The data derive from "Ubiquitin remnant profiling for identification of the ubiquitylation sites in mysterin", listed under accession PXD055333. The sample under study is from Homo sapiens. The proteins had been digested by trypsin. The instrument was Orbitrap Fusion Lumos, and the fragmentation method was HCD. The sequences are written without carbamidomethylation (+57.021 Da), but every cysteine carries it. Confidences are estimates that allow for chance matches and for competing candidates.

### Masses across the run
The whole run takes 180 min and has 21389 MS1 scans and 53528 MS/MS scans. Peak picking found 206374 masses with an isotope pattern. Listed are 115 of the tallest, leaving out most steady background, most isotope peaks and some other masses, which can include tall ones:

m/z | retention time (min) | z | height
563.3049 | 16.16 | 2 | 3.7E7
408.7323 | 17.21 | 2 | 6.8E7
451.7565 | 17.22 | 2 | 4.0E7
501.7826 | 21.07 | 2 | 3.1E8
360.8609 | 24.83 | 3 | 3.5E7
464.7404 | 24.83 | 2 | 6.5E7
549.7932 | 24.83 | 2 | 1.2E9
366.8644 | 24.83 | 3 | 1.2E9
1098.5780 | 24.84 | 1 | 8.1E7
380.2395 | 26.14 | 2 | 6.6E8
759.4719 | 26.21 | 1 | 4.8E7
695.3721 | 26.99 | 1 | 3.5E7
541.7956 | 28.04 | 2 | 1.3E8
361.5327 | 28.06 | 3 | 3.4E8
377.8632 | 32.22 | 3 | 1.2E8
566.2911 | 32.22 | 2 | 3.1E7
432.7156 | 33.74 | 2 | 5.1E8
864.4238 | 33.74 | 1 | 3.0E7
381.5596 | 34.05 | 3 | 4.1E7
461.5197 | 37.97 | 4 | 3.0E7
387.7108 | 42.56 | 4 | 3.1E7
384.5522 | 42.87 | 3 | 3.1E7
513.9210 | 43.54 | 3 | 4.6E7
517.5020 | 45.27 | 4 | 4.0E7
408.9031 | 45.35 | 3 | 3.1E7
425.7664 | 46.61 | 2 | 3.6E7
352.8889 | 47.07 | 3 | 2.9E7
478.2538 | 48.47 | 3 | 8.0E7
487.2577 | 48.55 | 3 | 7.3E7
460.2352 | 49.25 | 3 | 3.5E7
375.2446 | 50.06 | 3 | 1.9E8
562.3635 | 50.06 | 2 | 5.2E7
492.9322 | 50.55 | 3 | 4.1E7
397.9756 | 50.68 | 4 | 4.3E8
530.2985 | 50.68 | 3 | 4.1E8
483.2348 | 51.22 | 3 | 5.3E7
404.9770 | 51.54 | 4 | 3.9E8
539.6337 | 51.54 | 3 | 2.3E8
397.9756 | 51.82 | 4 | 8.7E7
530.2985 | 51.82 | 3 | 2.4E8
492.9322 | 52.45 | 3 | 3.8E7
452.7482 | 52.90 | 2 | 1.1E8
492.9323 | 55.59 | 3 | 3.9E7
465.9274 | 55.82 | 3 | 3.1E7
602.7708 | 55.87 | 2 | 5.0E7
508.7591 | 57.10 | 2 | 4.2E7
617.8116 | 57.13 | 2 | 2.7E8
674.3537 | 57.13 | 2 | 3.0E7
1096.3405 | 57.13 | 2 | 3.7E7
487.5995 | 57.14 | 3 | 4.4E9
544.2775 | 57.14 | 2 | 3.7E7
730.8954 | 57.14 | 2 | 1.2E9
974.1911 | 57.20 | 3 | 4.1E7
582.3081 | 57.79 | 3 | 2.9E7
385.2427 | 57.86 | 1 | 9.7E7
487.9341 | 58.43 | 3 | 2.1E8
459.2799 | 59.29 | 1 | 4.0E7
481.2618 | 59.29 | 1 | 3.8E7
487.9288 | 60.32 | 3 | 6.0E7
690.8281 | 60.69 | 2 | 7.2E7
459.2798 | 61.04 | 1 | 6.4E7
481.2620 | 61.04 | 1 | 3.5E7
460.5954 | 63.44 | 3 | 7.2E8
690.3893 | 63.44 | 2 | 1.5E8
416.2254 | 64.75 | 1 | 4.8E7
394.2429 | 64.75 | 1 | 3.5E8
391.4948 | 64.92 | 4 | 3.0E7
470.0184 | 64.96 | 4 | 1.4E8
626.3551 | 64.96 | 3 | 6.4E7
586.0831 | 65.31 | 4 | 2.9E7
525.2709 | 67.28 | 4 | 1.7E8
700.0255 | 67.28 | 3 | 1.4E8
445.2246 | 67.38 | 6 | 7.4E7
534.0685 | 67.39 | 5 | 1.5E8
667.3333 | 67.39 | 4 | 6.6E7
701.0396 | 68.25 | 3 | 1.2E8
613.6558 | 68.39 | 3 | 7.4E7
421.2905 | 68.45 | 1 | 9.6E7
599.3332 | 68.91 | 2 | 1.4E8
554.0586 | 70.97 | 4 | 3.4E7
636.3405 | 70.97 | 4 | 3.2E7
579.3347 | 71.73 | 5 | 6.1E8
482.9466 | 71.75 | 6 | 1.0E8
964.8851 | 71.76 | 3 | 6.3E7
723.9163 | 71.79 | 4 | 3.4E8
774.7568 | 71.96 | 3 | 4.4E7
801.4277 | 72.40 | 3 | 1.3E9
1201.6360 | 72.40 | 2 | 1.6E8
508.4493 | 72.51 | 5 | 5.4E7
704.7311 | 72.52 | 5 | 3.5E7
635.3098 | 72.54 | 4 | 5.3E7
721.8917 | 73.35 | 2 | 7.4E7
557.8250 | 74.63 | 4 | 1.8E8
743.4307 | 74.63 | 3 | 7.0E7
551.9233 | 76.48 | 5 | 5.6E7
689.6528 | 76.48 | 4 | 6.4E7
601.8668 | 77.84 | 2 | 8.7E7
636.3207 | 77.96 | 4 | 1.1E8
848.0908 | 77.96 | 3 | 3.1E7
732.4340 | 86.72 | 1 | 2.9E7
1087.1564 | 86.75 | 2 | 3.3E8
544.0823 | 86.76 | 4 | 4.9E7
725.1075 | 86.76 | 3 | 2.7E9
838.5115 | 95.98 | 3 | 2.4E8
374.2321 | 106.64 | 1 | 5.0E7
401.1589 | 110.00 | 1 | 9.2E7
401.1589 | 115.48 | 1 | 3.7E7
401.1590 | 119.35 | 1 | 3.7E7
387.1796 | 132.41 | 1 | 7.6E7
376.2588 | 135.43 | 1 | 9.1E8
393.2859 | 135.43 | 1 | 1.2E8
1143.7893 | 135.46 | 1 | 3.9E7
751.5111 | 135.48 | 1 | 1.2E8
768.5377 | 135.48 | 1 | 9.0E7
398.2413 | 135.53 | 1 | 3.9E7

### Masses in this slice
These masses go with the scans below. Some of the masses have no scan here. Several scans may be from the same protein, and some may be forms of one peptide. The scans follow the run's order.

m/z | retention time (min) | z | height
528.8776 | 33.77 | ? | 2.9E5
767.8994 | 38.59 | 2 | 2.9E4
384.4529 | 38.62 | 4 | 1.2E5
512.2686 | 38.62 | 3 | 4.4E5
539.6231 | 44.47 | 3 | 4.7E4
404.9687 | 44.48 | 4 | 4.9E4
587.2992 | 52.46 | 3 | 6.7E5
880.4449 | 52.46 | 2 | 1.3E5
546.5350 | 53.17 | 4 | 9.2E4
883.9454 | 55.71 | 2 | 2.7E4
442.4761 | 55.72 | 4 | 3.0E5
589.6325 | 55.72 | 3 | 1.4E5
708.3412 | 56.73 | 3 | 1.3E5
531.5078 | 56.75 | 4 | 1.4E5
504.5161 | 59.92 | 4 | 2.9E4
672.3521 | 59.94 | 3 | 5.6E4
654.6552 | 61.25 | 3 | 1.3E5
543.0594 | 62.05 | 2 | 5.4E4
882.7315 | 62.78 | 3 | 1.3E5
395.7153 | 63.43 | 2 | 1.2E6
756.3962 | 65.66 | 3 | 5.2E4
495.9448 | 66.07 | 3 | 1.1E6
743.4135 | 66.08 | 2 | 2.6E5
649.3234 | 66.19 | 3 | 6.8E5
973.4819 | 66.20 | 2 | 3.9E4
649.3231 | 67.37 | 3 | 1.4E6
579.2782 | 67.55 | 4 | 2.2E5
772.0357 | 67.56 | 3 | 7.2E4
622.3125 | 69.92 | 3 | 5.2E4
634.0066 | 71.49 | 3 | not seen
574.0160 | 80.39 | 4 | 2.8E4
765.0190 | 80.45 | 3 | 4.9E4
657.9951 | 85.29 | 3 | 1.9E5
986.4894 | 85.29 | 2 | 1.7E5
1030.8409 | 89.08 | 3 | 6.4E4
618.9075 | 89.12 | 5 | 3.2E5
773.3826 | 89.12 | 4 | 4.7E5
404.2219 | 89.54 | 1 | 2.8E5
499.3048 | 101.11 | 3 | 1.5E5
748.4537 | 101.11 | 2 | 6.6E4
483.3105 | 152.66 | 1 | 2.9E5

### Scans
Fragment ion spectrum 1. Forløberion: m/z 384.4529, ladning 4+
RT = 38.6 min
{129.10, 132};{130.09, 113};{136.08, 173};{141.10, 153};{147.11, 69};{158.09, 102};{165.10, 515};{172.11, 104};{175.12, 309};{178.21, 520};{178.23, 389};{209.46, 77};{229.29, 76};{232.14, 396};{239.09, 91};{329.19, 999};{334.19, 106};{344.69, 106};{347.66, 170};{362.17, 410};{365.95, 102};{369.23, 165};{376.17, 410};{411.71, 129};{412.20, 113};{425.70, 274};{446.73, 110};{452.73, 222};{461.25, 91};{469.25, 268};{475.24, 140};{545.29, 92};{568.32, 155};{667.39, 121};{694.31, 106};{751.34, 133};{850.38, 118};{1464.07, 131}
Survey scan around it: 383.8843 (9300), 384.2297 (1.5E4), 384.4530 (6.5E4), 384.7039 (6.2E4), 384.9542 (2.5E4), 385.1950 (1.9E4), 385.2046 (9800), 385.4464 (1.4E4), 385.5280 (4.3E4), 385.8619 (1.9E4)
Assignment: K(gg)NCPHVVVGTPGR
Reliability: 0.99
Source protein: ATP-dependent RNA helicase DDX39A (DDX39A, O00148)
Assignments: y3 (329.19), y3^2 (165.10), b5^2 (376.17), y2 (232.14), y1 (175.12), b6^2 (425.70), y5-H2O (469.25), y6-H2O (568.32), b7^2 (475.24), b5 (751.34), y7-H2O (667.39), b6 (850.38), y7-H2O^2 (334.19), y1-NH3 (158.09)

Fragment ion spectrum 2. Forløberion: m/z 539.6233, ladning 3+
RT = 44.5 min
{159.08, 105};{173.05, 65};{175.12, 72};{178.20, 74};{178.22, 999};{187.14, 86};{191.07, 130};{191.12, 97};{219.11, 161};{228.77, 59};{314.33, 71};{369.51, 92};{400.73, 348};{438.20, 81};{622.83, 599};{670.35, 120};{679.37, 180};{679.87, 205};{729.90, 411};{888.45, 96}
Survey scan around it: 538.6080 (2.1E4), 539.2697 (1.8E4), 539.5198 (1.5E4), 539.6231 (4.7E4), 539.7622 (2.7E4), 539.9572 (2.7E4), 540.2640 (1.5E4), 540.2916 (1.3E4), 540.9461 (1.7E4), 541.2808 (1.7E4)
Assignment: SATLSK(gg)DIRPVCR
Reliability: 0.90
Source protein: ATP-dependent RNA helicase DDX39A (DDX39A, O00148)
Assignments: y9^2 (622.83), y11^2 (729.90), y6^2 (400.73), y10^2 isotope (679.87), y10^2 (679.37), y5-NH3 (670.35), b2 (159.08), y1 (175.12)

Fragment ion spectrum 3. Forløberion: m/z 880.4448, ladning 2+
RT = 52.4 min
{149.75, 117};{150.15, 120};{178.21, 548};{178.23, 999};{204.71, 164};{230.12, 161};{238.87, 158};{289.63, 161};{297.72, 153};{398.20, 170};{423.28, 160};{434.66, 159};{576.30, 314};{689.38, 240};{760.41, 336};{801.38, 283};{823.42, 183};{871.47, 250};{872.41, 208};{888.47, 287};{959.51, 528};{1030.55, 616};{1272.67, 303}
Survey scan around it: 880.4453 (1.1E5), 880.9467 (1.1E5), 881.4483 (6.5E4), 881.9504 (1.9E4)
Assignment: SAAEEK(gg)AAQALSVQDK
Reliability: 0.99
Source protein: Reduced folate transporter (SLC19A1, P41440)
Assignments: y10 (1030.55), y9 (959.51), y7 (760.41), y5 (576.30), y11 (1272.67), y8 (888.47), b7 (801.38), y8-NH3 (871.47), y6 (689.38), b8 (872.41), b3 (230.12)

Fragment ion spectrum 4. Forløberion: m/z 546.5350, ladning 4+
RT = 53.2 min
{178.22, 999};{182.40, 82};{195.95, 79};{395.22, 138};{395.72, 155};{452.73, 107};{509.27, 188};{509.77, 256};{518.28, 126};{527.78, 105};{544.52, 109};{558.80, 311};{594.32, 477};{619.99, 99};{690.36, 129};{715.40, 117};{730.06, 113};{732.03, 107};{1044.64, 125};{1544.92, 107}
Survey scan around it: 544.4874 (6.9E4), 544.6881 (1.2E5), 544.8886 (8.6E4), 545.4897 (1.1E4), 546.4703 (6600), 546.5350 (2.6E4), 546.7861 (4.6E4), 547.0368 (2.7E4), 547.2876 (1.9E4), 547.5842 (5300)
Assignment: NPNAQQTK(gg)AVLDLESERR
Reliability: 0.90
Source protein: Helicase-like transcription factor (HLTF, Q14527)
Assignments: y10^2 (594.32), y9^2 (558.80), y8^2 (509.27), y6^2 (395.22), y17^3 (690.36), y11^2 (715.40), y7^2 (452.73), y15^3 (619.99)

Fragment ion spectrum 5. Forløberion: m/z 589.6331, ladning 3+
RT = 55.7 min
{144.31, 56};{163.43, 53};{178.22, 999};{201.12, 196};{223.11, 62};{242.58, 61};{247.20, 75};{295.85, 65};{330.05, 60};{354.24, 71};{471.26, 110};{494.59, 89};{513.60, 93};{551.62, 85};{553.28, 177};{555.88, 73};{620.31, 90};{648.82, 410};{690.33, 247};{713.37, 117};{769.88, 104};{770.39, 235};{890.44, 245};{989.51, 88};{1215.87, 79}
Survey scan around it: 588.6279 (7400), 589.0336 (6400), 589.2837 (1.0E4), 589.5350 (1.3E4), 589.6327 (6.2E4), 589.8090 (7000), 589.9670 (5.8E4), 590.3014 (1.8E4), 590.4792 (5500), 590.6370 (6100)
Assignment: DIK(gg)GSYVSIHSSGFR
Reliability: 0.99
Source protein: ATP-dependent RNA helicase DDX39A (DDX39A, O00148)
Assignments: y12^2 (648.82), y6 (690.33), y8 (890.44), a2 (201.12), y5 (553.28), b3 (471.26), y13^2 (769.88), y13^3 (513.60), y11^2 (620.31), y9 (989.51)

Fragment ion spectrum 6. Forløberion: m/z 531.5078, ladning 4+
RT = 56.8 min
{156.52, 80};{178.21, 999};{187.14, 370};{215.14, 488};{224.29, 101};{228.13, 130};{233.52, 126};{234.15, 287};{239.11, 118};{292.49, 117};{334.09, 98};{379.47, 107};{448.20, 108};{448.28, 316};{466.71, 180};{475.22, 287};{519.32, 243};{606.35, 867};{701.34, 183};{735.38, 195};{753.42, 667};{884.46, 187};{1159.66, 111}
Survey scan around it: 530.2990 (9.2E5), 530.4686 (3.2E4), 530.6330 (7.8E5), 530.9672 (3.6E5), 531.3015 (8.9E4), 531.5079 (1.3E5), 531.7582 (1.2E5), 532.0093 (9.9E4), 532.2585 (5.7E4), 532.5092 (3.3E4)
Assignment: LTPHEK(gg)QCMMFSATLSK
Reliability: 0.90
Source protein: ATP-dependent RNA helicase DDX39A (DDX39A, O00148)
Assignments: y6 (606.35), y7 (753.42), b2 (215.14), a2 (187.14), y4 (448.28), y2 (234.15), y5 (519.32), y8 (884.46)

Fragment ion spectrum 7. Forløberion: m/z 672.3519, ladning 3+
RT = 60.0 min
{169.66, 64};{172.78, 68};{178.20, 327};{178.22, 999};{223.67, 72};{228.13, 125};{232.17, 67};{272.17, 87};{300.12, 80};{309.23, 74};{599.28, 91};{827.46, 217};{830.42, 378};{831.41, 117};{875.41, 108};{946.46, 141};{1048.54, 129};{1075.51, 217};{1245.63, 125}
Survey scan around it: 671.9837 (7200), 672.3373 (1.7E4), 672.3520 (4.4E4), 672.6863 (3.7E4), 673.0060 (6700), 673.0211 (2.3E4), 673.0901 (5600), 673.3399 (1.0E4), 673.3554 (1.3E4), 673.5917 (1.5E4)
Assignment: K(gg)ILDSVGIEADDDRLNK
Reliability: 0.90
Source protein: Large ribosomal subunit protein P2 (RPLP2, P05387)
Assignments: y15^2 (830.42), y9 (1075.51), b7 (827.46), y8 (946.46), y11 (1245.63), y7 (875.41)

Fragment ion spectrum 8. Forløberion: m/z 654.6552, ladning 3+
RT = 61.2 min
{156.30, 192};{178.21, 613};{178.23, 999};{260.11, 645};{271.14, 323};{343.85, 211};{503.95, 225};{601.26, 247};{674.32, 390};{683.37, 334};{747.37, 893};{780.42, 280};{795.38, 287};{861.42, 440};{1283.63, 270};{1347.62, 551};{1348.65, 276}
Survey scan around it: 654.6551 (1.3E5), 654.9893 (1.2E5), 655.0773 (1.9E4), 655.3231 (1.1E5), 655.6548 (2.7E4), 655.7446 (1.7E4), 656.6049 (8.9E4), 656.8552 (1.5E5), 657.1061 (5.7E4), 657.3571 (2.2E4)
Assignment: MQLK(gg)PM(ox)EINPEM(ox)LNK
Reliability: 0.90
Source protein: Ubiquitin carboxyl-terminal hydrolase isozyme L1 (UCHL1, P09936)
Assignments: y6 (747.37), b2 (260.11), y11 (1347.62), y7 (861.42), y11^2 (674.32), y6-CH4SO (683.37), y12^2 (795.38), y11-CH4SO (1283.63)

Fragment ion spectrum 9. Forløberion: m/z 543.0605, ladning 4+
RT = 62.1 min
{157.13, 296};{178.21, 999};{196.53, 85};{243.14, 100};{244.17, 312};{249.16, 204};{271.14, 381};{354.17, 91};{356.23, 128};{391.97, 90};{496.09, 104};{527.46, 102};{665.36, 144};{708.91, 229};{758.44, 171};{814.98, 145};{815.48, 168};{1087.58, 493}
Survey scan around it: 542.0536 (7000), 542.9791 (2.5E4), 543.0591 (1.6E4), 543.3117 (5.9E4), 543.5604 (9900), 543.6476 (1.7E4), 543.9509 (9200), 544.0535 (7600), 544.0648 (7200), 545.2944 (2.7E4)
Assignment: YLYTLVITDKEKAEK(gg)LK
Reliability: 0.20
Next best: YLYTLVITDKEK(gg)AEKLK (prob. 0.20); YLYTLVITDK(gg)EKAEKLK (prob. 0.10); YLYTLVITDKEKAEKLK(gg) (prob. 0.10)
Source protein: Large ribosomal subunit protein eL38 (RPL38, P63173), if the peptide is right
Assignments under the best match: y11^2 (708.91), a2 (249.16), y12^2 (758.44), y13^2 (814.98)

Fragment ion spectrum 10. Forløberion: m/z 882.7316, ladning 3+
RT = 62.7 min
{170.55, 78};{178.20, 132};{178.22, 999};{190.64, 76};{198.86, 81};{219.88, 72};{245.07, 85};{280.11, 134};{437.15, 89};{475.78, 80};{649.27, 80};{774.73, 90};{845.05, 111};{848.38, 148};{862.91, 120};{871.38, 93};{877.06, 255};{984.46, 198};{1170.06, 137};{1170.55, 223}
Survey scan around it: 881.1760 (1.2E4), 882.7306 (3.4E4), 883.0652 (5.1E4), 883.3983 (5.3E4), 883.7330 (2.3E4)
Assignment: CFEK(gg)NEAIQAAHDAVAQEGQCR
Reliability: 0.90
Source protein: Ubiquitin carboxyl-terminal hydrolase isozyme L1 (UCHL1, P09936)
Assignments: precursor-NH3^3 (877.06), y18^2 (984.46), y7 (848.38), y20^2 (1170.06), a2 (280.11), y16^2 (862.91), b3 (437.15), y5 (649.27)

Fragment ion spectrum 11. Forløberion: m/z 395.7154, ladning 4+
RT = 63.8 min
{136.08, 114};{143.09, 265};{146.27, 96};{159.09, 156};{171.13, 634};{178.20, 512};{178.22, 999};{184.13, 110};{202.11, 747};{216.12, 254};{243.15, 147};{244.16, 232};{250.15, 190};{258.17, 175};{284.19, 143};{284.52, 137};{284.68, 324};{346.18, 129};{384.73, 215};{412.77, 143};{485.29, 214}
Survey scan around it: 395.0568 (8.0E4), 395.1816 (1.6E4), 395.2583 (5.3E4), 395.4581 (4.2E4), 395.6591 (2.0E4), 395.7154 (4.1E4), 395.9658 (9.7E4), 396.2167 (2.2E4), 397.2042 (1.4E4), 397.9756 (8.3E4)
Assignment: no reliable match

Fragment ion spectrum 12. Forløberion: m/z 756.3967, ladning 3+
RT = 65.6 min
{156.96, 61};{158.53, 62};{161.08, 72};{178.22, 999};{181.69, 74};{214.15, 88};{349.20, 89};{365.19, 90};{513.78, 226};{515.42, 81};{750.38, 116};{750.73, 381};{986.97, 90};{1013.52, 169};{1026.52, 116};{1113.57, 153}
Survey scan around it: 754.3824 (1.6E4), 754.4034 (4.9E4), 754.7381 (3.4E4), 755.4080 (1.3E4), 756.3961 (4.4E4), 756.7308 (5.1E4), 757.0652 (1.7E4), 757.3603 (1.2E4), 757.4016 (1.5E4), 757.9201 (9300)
Assignment: QIEELKGQEVSPK(gg)VYFMK
Reliability: 0.40
Next best: QIEELKGQEVSPKVYFMK(gg) (prob. 0.20)
Source protein: Ubiquitin carboxyl-terminal hydrolase isozyme L1 (UCHL1, P09936), if the peptide is right
Assignments under the best match: precursor-NH3^3 (750.73), y7^2 (513.78), y16^2 (1013.52), y8 (1113.57), y7 (1026.52), precursor-H2O^3 (750.38), a2 (214.15)

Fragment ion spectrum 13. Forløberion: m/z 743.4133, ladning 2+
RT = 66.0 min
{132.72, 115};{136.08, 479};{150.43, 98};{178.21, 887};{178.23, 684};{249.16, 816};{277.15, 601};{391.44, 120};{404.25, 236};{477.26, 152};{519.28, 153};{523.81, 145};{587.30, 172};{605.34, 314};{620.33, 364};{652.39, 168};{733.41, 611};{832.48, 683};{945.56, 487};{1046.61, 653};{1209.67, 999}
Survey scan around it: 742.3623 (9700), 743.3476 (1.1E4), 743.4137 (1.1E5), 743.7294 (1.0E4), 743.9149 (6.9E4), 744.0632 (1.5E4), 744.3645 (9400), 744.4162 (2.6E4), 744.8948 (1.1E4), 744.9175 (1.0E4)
Assignment: YLYTLVITDKEK
Reliability: 0.99
Source protein: Large ribosomal subunit protein eL38 (RPL38, P63173)
Assignments: y10 (1209.67), a2 (249.16), y7 (832.48), y9 (1046.61), y6 (733.41), b2 (277.15), y8 (945.56), Imm-Y (136.08), y5 (620.33), y10^2 (605.34), y3 (404.25), y4 (519.28), y9^2 (523.81)

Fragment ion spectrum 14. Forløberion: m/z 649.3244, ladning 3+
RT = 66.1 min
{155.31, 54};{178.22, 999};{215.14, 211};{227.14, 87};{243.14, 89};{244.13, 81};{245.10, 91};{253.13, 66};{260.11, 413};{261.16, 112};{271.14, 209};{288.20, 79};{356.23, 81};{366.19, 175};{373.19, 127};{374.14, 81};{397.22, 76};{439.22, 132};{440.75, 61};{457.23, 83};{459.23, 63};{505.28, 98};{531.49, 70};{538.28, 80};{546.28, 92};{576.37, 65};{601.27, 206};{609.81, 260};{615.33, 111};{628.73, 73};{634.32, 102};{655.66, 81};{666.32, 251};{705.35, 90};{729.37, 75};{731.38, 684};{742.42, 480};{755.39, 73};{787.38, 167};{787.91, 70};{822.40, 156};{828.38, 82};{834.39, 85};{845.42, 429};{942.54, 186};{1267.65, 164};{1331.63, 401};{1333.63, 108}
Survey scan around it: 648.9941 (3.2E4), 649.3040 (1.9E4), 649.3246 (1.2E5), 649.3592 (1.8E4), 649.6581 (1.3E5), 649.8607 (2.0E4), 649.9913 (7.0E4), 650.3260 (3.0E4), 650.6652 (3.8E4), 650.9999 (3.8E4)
Compared with scan 8, the neutral mass is about 15.99 Da lighter. Recurring here: scan 8's b2. Shifted by that mass, divided by the ion's charge: scan 8's y6 to 731.38, y7 to 845.42, y11 to 1331.63, y11^2 to 666.32, y12^2 to 787.38.
Assignment: MQLK(gg)PM(ox)EINPEMLNK
Reliability: 0.99
Source protein: Ubiquitin carboxyl-terminal hydrolase isozyme L1 (UCHL1, P09936)
Assignments: y6 (731.38), y7 (845.42), b2 (260.11), y11 (1331.63), y11^2 (666.32), internal PM(ox)EIN (601.27), y6^2 (366.19), y12^2 (787.38), b3 (373.19), y2 (261.16), b4 (615.33), y5 (634.32), y4 (505.28), internal PM(ox) (245.10), b13-H2O^2 (834.39), internal PM(ox)E (374.14), y2-NH3 (244.13), y3-H2O (356.23), y12-CH4SO^2 (755.39)

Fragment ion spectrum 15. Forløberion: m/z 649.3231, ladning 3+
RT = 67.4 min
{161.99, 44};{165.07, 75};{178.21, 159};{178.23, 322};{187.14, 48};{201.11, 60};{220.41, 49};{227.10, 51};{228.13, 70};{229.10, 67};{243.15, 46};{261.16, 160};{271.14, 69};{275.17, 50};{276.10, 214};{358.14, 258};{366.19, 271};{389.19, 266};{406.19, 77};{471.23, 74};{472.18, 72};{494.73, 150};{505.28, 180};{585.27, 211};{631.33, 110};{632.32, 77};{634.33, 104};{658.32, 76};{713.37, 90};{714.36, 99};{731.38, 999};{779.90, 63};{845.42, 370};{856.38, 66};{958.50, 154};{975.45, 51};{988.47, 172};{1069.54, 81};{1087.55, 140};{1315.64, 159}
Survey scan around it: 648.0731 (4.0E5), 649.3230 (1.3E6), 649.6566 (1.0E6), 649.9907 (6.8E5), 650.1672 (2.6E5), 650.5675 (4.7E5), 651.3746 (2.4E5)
The same precursor as scan 14. A modification may sit on another residue here, which would move the fragments between the two sites. The peaks in common include scan 14's y2, y4, y5, y6, y6^2 and y7.
Assignment: M(ox)QLK(gg)PMEINPEMLNK
Reliability: 0.99
Source protein: Ubiquitin carboxyl-terminal hydrolase isozyme L1 (UCHL1, P09936)
Assignments: y6 (731.38), y7 (845.42), y6^2 (366.19), b3 (389.19), internal PME (358.14), b2 (276.10), internal PMEIN (585.27), y4 (505.28), b7 (988.47), y2 (261.16), y11 (1315.64), y8 (958.50), b7^2 (494.73), y9 (1087.55), b4 (631.33), y5 (634.33), y6-H2O (713.37), y9-H2O (1069.54), y11^2 (658.32), internal PMEI (471.23), internal IN (228.13), internal PM (229.10), internal PM-CO (201.11), internal PE (227.10), y2-H2O (243.15)

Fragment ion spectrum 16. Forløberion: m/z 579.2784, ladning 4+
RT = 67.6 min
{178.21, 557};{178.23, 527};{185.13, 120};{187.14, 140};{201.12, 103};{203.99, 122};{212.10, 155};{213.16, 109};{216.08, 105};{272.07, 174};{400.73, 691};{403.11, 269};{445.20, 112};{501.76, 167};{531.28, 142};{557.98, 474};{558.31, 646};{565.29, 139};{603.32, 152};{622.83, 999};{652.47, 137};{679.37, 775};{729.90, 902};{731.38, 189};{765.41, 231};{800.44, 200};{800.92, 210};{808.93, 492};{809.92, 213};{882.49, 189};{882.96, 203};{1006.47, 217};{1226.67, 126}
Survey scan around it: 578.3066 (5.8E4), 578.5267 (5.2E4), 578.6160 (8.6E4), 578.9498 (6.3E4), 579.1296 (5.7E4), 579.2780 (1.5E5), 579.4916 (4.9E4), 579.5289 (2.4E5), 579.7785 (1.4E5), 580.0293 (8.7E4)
Against scan 2, the neutral mass is about 697.24 Da heavier. Recurring here: that scan's y6^2, y9^2, y10^2 and y11^2.
Assignment: QCMMFSATLSK(gg)DIRPVCR
Reliability: 0.90
Source protein: ATP-dependent RNA helicase DDX39A (DDX39A, O00148)
Assignments: y9^2 (622.83), y11^2 (729.90), y10^2 (679.37), y6^2 (400.73), y13^2 (808.93), b3-NH3 (403.11), y12^2 (765.41), b2-NH3 (272.07), y4 (531.28), internal SK(gg)D (445.20), internal LS (201.12)

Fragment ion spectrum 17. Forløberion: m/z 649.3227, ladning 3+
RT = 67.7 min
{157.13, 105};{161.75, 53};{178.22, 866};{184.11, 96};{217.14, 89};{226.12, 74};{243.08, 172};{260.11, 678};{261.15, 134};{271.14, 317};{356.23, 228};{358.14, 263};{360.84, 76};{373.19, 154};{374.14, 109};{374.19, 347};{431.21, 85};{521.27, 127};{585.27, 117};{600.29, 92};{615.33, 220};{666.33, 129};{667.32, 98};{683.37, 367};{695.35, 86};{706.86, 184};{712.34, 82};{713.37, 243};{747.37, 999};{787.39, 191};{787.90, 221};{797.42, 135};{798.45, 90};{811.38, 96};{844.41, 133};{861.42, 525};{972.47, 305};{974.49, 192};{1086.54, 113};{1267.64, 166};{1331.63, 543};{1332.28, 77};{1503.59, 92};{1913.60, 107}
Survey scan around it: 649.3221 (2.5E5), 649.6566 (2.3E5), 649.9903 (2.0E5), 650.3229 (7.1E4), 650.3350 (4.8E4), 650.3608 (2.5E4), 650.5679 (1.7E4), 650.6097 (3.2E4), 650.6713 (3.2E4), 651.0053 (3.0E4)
Same precursor as scan 14, but 2 min later. A modification may sit on another residue here, which would move the fragments between the two sites. The peaks in common include scan 14's b2, b3, b4, y2, y11, y11^2 and y12^2.
Assignment: MQLK(gg)PMEINPEM(ox)LNK
Reliability: 0.99
Source protein: Ubiquitin carboxyl-terminal hydrolase isozyme L1 (UCHL1, P09936)
Assignments: y6 (747.37), b2 (260.11), y11 (1331.63), y7 (861.42), y6-CH4SO (683.37), y6^2 (374.19), b7 (972.47), internal PME (358.14), y3-H2O (356.23), y12^2 isotope (787.90), b4 (615.33), y8 (974.49), y12^2 (787.39), b2-NH3 (243.08), y11-CH4SO (1267.64), b3 (373.19), y7-CH4SO (797.42), y2 (261.15), y11^2 (666.33), y4 (521.27), internal PMEIN (585.27), internal PEM(ox) (374.14), b9^2 (600.29), b5-NH3 (695.35), y7^2 (431.21)

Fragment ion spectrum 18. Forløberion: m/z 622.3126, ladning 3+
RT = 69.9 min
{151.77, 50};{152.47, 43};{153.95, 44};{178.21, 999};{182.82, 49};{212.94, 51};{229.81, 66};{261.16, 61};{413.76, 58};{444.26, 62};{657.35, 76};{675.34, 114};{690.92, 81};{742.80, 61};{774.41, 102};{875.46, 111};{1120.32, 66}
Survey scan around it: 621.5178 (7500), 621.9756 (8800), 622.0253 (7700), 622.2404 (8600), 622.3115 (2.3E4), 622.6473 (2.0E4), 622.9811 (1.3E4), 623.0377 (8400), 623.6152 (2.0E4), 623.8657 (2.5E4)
Assignment: TTAAM(ox)WALQTVEK(gg)ER
Reliability: 0.60
Source protein: Transmembrane protein 205 (TMEM205, Q6UW68), if the peptide is right
Assignments: y4 (675.34), y6 (875.46), y5 (774.41)

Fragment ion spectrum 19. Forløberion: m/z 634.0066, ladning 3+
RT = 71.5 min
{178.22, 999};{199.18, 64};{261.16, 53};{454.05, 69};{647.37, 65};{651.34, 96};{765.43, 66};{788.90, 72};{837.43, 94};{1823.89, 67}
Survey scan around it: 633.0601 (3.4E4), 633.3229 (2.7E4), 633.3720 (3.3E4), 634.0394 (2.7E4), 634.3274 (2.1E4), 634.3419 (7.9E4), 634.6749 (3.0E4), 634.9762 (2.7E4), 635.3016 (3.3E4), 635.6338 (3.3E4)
Assignment: LLPPEDTQELIFK(gg)DK
Reliability: 0.50
Next best: LLPPEDTQELIFKDK(gg) (prob. 0.10)
Source protein: Nucleolar pre-ribosomal-associated protein 1 (URB1, O60287), if the peptide is right
Assignments under the best match: y4 (651.34), y13^2 (837.43), y12^2 (788.90), a2 (199.18)

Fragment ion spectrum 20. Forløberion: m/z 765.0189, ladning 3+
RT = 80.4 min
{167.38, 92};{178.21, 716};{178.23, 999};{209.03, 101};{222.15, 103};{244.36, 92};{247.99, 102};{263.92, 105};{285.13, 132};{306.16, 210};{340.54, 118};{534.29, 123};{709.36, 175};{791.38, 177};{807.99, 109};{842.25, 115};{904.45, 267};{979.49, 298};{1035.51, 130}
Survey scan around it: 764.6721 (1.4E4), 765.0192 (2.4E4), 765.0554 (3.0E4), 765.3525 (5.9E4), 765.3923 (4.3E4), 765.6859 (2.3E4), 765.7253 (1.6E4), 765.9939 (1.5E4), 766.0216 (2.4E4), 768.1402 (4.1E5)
Assignment: HFVLDECDK(gg)MLEQLDMR
Reliability: 0.90
Source protein: ATP-dependent RNA helicase DDX39A (DDX39A, O00148)
Assignments: y7 (904.45), y2 (306.16), y6 (791.38), b2 (285.13), y8 (1035.51)

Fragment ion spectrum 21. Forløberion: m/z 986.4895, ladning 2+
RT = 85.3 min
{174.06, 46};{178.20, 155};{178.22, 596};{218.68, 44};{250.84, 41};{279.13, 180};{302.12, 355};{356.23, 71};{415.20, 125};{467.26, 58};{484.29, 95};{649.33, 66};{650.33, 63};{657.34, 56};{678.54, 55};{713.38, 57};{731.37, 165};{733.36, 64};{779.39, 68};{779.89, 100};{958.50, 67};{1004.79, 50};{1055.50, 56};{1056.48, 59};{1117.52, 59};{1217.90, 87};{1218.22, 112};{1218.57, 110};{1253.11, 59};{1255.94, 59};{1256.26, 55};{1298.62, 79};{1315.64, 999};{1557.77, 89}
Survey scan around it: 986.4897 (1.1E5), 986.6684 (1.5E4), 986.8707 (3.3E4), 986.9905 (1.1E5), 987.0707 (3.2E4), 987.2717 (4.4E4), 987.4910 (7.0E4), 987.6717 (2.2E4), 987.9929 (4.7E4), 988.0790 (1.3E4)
Compared with scan 15, this peptide measures about 26.02 Da heavier. Shared peaks include that scan's y6, y8 and y11. Shifted by that mass: scan 15's b2 to 302.12, b3 to 415.20, b4 to 657.34.
Assignment: (ac)-MQLK(gg)PMEINPEMLNK
Reliability: 0.99
Source protein: Ubiquitin carboxyl-terminal hydrolase isozyme L1 (UCHL1, P09936)
Assignments: y11 (1315.64), b2 (302.12), y6 (731.37), b3 (415.20), y10 (1218.57), y12^2 isotope (779.89), internal QLK(gg) (484.29), y12 (1557.77), y11-NH3 (1298.62), y3-H2O (356.23), y12^2 (779.39), y8 (958.50), b4 (657.34), b1 (174.06)

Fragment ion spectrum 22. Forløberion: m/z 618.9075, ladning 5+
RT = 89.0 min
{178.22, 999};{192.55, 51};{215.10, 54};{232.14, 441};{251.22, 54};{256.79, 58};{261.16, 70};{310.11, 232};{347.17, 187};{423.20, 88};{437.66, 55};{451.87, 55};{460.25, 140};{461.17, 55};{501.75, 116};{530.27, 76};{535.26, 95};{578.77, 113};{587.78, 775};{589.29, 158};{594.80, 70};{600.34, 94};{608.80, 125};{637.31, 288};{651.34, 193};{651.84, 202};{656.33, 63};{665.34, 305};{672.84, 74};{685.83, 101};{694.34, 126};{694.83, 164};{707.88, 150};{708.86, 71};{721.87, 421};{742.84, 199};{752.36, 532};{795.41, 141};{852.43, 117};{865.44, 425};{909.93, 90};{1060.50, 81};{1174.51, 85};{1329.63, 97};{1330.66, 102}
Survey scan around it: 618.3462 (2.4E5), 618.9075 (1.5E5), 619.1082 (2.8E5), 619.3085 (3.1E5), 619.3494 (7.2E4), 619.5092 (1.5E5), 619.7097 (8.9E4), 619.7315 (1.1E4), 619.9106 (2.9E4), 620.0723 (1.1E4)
Assignment: VDDK(gg)VNFHFILFNNVDGHLYELDGR
Reliability: 0.99
Source protein: Ubiquitin carboxyl-terminal hydrolase isozyme L1 (UCHL1, P09936)
Assignments: y10^2 (587.78), y6 (752.36), y2 (232.14), y7 (865.44), b11^2 (721.87), b10^2 (665.34), y11^2 (637.31), internal DGH (310.11), y13-NH3^2 (742.84), y3 (347.17), y12^2 isotope (694.83), y5 (589.29), b12^2 (795.41), y4 (460.25), y12^2 (694.34), b9^2 (608.80), b13^2 (852.43), y8^2 (501.75), y10-H2O^2 (578.77), y12-NH3^2 (685.83), b8^2 (535.26), y9^2 (530.27), internal FI (261.16), b10-H2O^2 (656.33), b2 (215.10)

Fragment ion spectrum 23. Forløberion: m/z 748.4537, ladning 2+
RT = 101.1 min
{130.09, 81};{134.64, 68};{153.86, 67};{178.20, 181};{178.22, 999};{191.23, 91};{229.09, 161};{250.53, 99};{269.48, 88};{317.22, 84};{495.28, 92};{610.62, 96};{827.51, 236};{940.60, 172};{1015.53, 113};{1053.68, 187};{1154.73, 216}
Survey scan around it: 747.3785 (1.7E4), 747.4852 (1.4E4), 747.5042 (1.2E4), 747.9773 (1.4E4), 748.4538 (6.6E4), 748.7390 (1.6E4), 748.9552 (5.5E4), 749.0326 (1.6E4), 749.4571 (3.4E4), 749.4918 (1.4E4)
Assignment: GGNLTLLHFLLGLK
Reliability: 0.90
Source protein: Nucleolar pre-ribosomal-associated protein 1 (URB1, O60287)
Assignments: y7 (827.51), y10 (1154.73), y9 (1053.68), y8 (940.60), b3 (229.09), y3 (317.22), y1-NH3 (130.09)

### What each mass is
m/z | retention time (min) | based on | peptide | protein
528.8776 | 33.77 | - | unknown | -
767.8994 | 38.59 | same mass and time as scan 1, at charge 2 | K(gg)NCPHVVVGTPGR | DDX39A
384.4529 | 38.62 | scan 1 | K(gg)NCPHVVVGTPGR | DDX39A
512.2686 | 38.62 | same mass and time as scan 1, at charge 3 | K(gg)NCPHVVVGTPGR | DDX39A
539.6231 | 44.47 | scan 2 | SATLSK(gg)DIRPVCR | DDX39A
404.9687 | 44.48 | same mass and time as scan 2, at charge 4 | SATLSK(gg)DIRPVCR | DDX39A
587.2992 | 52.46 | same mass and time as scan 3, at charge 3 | SAAEEK(gg)AAQALSVQDK | SLC19A1
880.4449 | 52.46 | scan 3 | SAAEEK(gg)AAQALSVQDK | SLC19A1
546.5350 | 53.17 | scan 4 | NPNAQQTK(gg)AVLDLESERR | HLTF
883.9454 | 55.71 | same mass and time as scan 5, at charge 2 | DIK(gg)GSYVSIHSSGFR | DDX39A
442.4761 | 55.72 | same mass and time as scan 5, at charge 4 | DIK(gg)GSYVSIHSSGFR | DDX39A
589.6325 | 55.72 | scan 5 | DIK(gg)GSYVSIHSSGFR | DDX39A
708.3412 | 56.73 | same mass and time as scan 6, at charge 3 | LTPHEK(gg)QCMMFSATLSK | DDX39A
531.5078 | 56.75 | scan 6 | LTPHEK(gg)QCMMFSATLSK | DDX39A
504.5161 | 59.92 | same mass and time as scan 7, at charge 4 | K(gg)ILDSVGIEADDDRLNK | RPLP2
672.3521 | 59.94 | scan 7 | K(gg)ILDSVGIEADDDRLNK | RPLP2
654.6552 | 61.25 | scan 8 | MQLK(gg)PM(ox)EINPEM(ox)LNK | UCHL1
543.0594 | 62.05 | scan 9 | YLYTLVITDKEKAEK(gg)LK (only a guess) | RPL38, if the peptide is right
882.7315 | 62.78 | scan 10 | CFEK(gg)NEAIQAAHDAVAQEGQCR | UCHL1
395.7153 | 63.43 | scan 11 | unknown | -
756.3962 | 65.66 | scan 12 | QIEELKGQEVSPK(gg)VYFMK (only a guess) | UCHL1, if the peptide is right
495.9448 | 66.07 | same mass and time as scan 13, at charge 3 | YLYTLVITDKEK | RPL38
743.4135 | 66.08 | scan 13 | YLYTLVITDKEK | RPL38
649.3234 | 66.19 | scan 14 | MQLK(gg)PM(ox)EINPEMLNK | UCHL1
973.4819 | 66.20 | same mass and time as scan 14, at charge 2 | MQLK(gg)PM(ox)EINPEMLNK | UCHL1
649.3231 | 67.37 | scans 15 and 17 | M(ox)QLK(gg)PMEINPEMLNK | UCHL1
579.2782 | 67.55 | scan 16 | QCMMFSATLSK(gg)DIRPVCR | DDX39A
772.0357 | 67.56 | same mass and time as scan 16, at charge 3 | QCMMFSATLSK(gg)DIRPVCR | DDX39A
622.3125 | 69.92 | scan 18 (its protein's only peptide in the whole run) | TTAAM(ox)WALQTVEK(gg)ER (uncertain) | TMEM205, if the peptide is right (rests on one peptide)
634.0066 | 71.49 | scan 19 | LLPPEDTQELIFK(gg)DK (uncertain) | URB1, if the peptide is right
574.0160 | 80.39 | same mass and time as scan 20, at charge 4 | HFVLDECDK(gg)MLEQLDMR | DDX39A
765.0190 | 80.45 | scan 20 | HFVLDECDK(gg)MLEQLDMR | DDX39A
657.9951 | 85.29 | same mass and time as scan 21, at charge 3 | (ac)-MQLK(gg)PMEINPEMLNK | UCHL1
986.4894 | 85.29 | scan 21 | (ac)-MQLK(gg)PMEINPEMLNK | UCHL1
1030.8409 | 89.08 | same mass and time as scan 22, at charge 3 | VDDK(gg)VNFHFILFNNVDGHLYELDGR | UCHL1
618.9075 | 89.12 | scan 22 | VDDK(gg)VNFHFILFNNVDGHLYELDGR | UCHL1
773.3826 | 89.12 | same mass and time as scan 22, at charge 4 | VDDK(gg)VNFHFILFNNVDGHLYELDGR | UCHL1
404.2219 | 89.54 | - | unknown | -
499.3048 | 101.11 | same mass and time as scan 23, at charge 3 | GGNLTLLHFLLGLK | URB1
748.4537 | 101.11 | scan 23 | GGNLTLLHFLLGLK | URB1
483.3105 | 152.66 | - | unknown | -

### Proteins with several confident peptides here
- Scans 1, 2, 5, 6, 16 and 20: 6 peptides of ATP-dependent RNA helicase DDX39A (DDX39A, O00148). These scans cover residues 33-47, 162-174, 191-207 and 216-239 of its 427 residues.
- Scans 8, 10, 14, 15, 17, 21 and 22: 3 peptides of Ubiquitin carboxyl-terminal hydrolase isozyme L1 (UCHL1, P09936). These scans cover residues 1-15 and 132-178 of its 223 residues. Scan 12 may belong here too.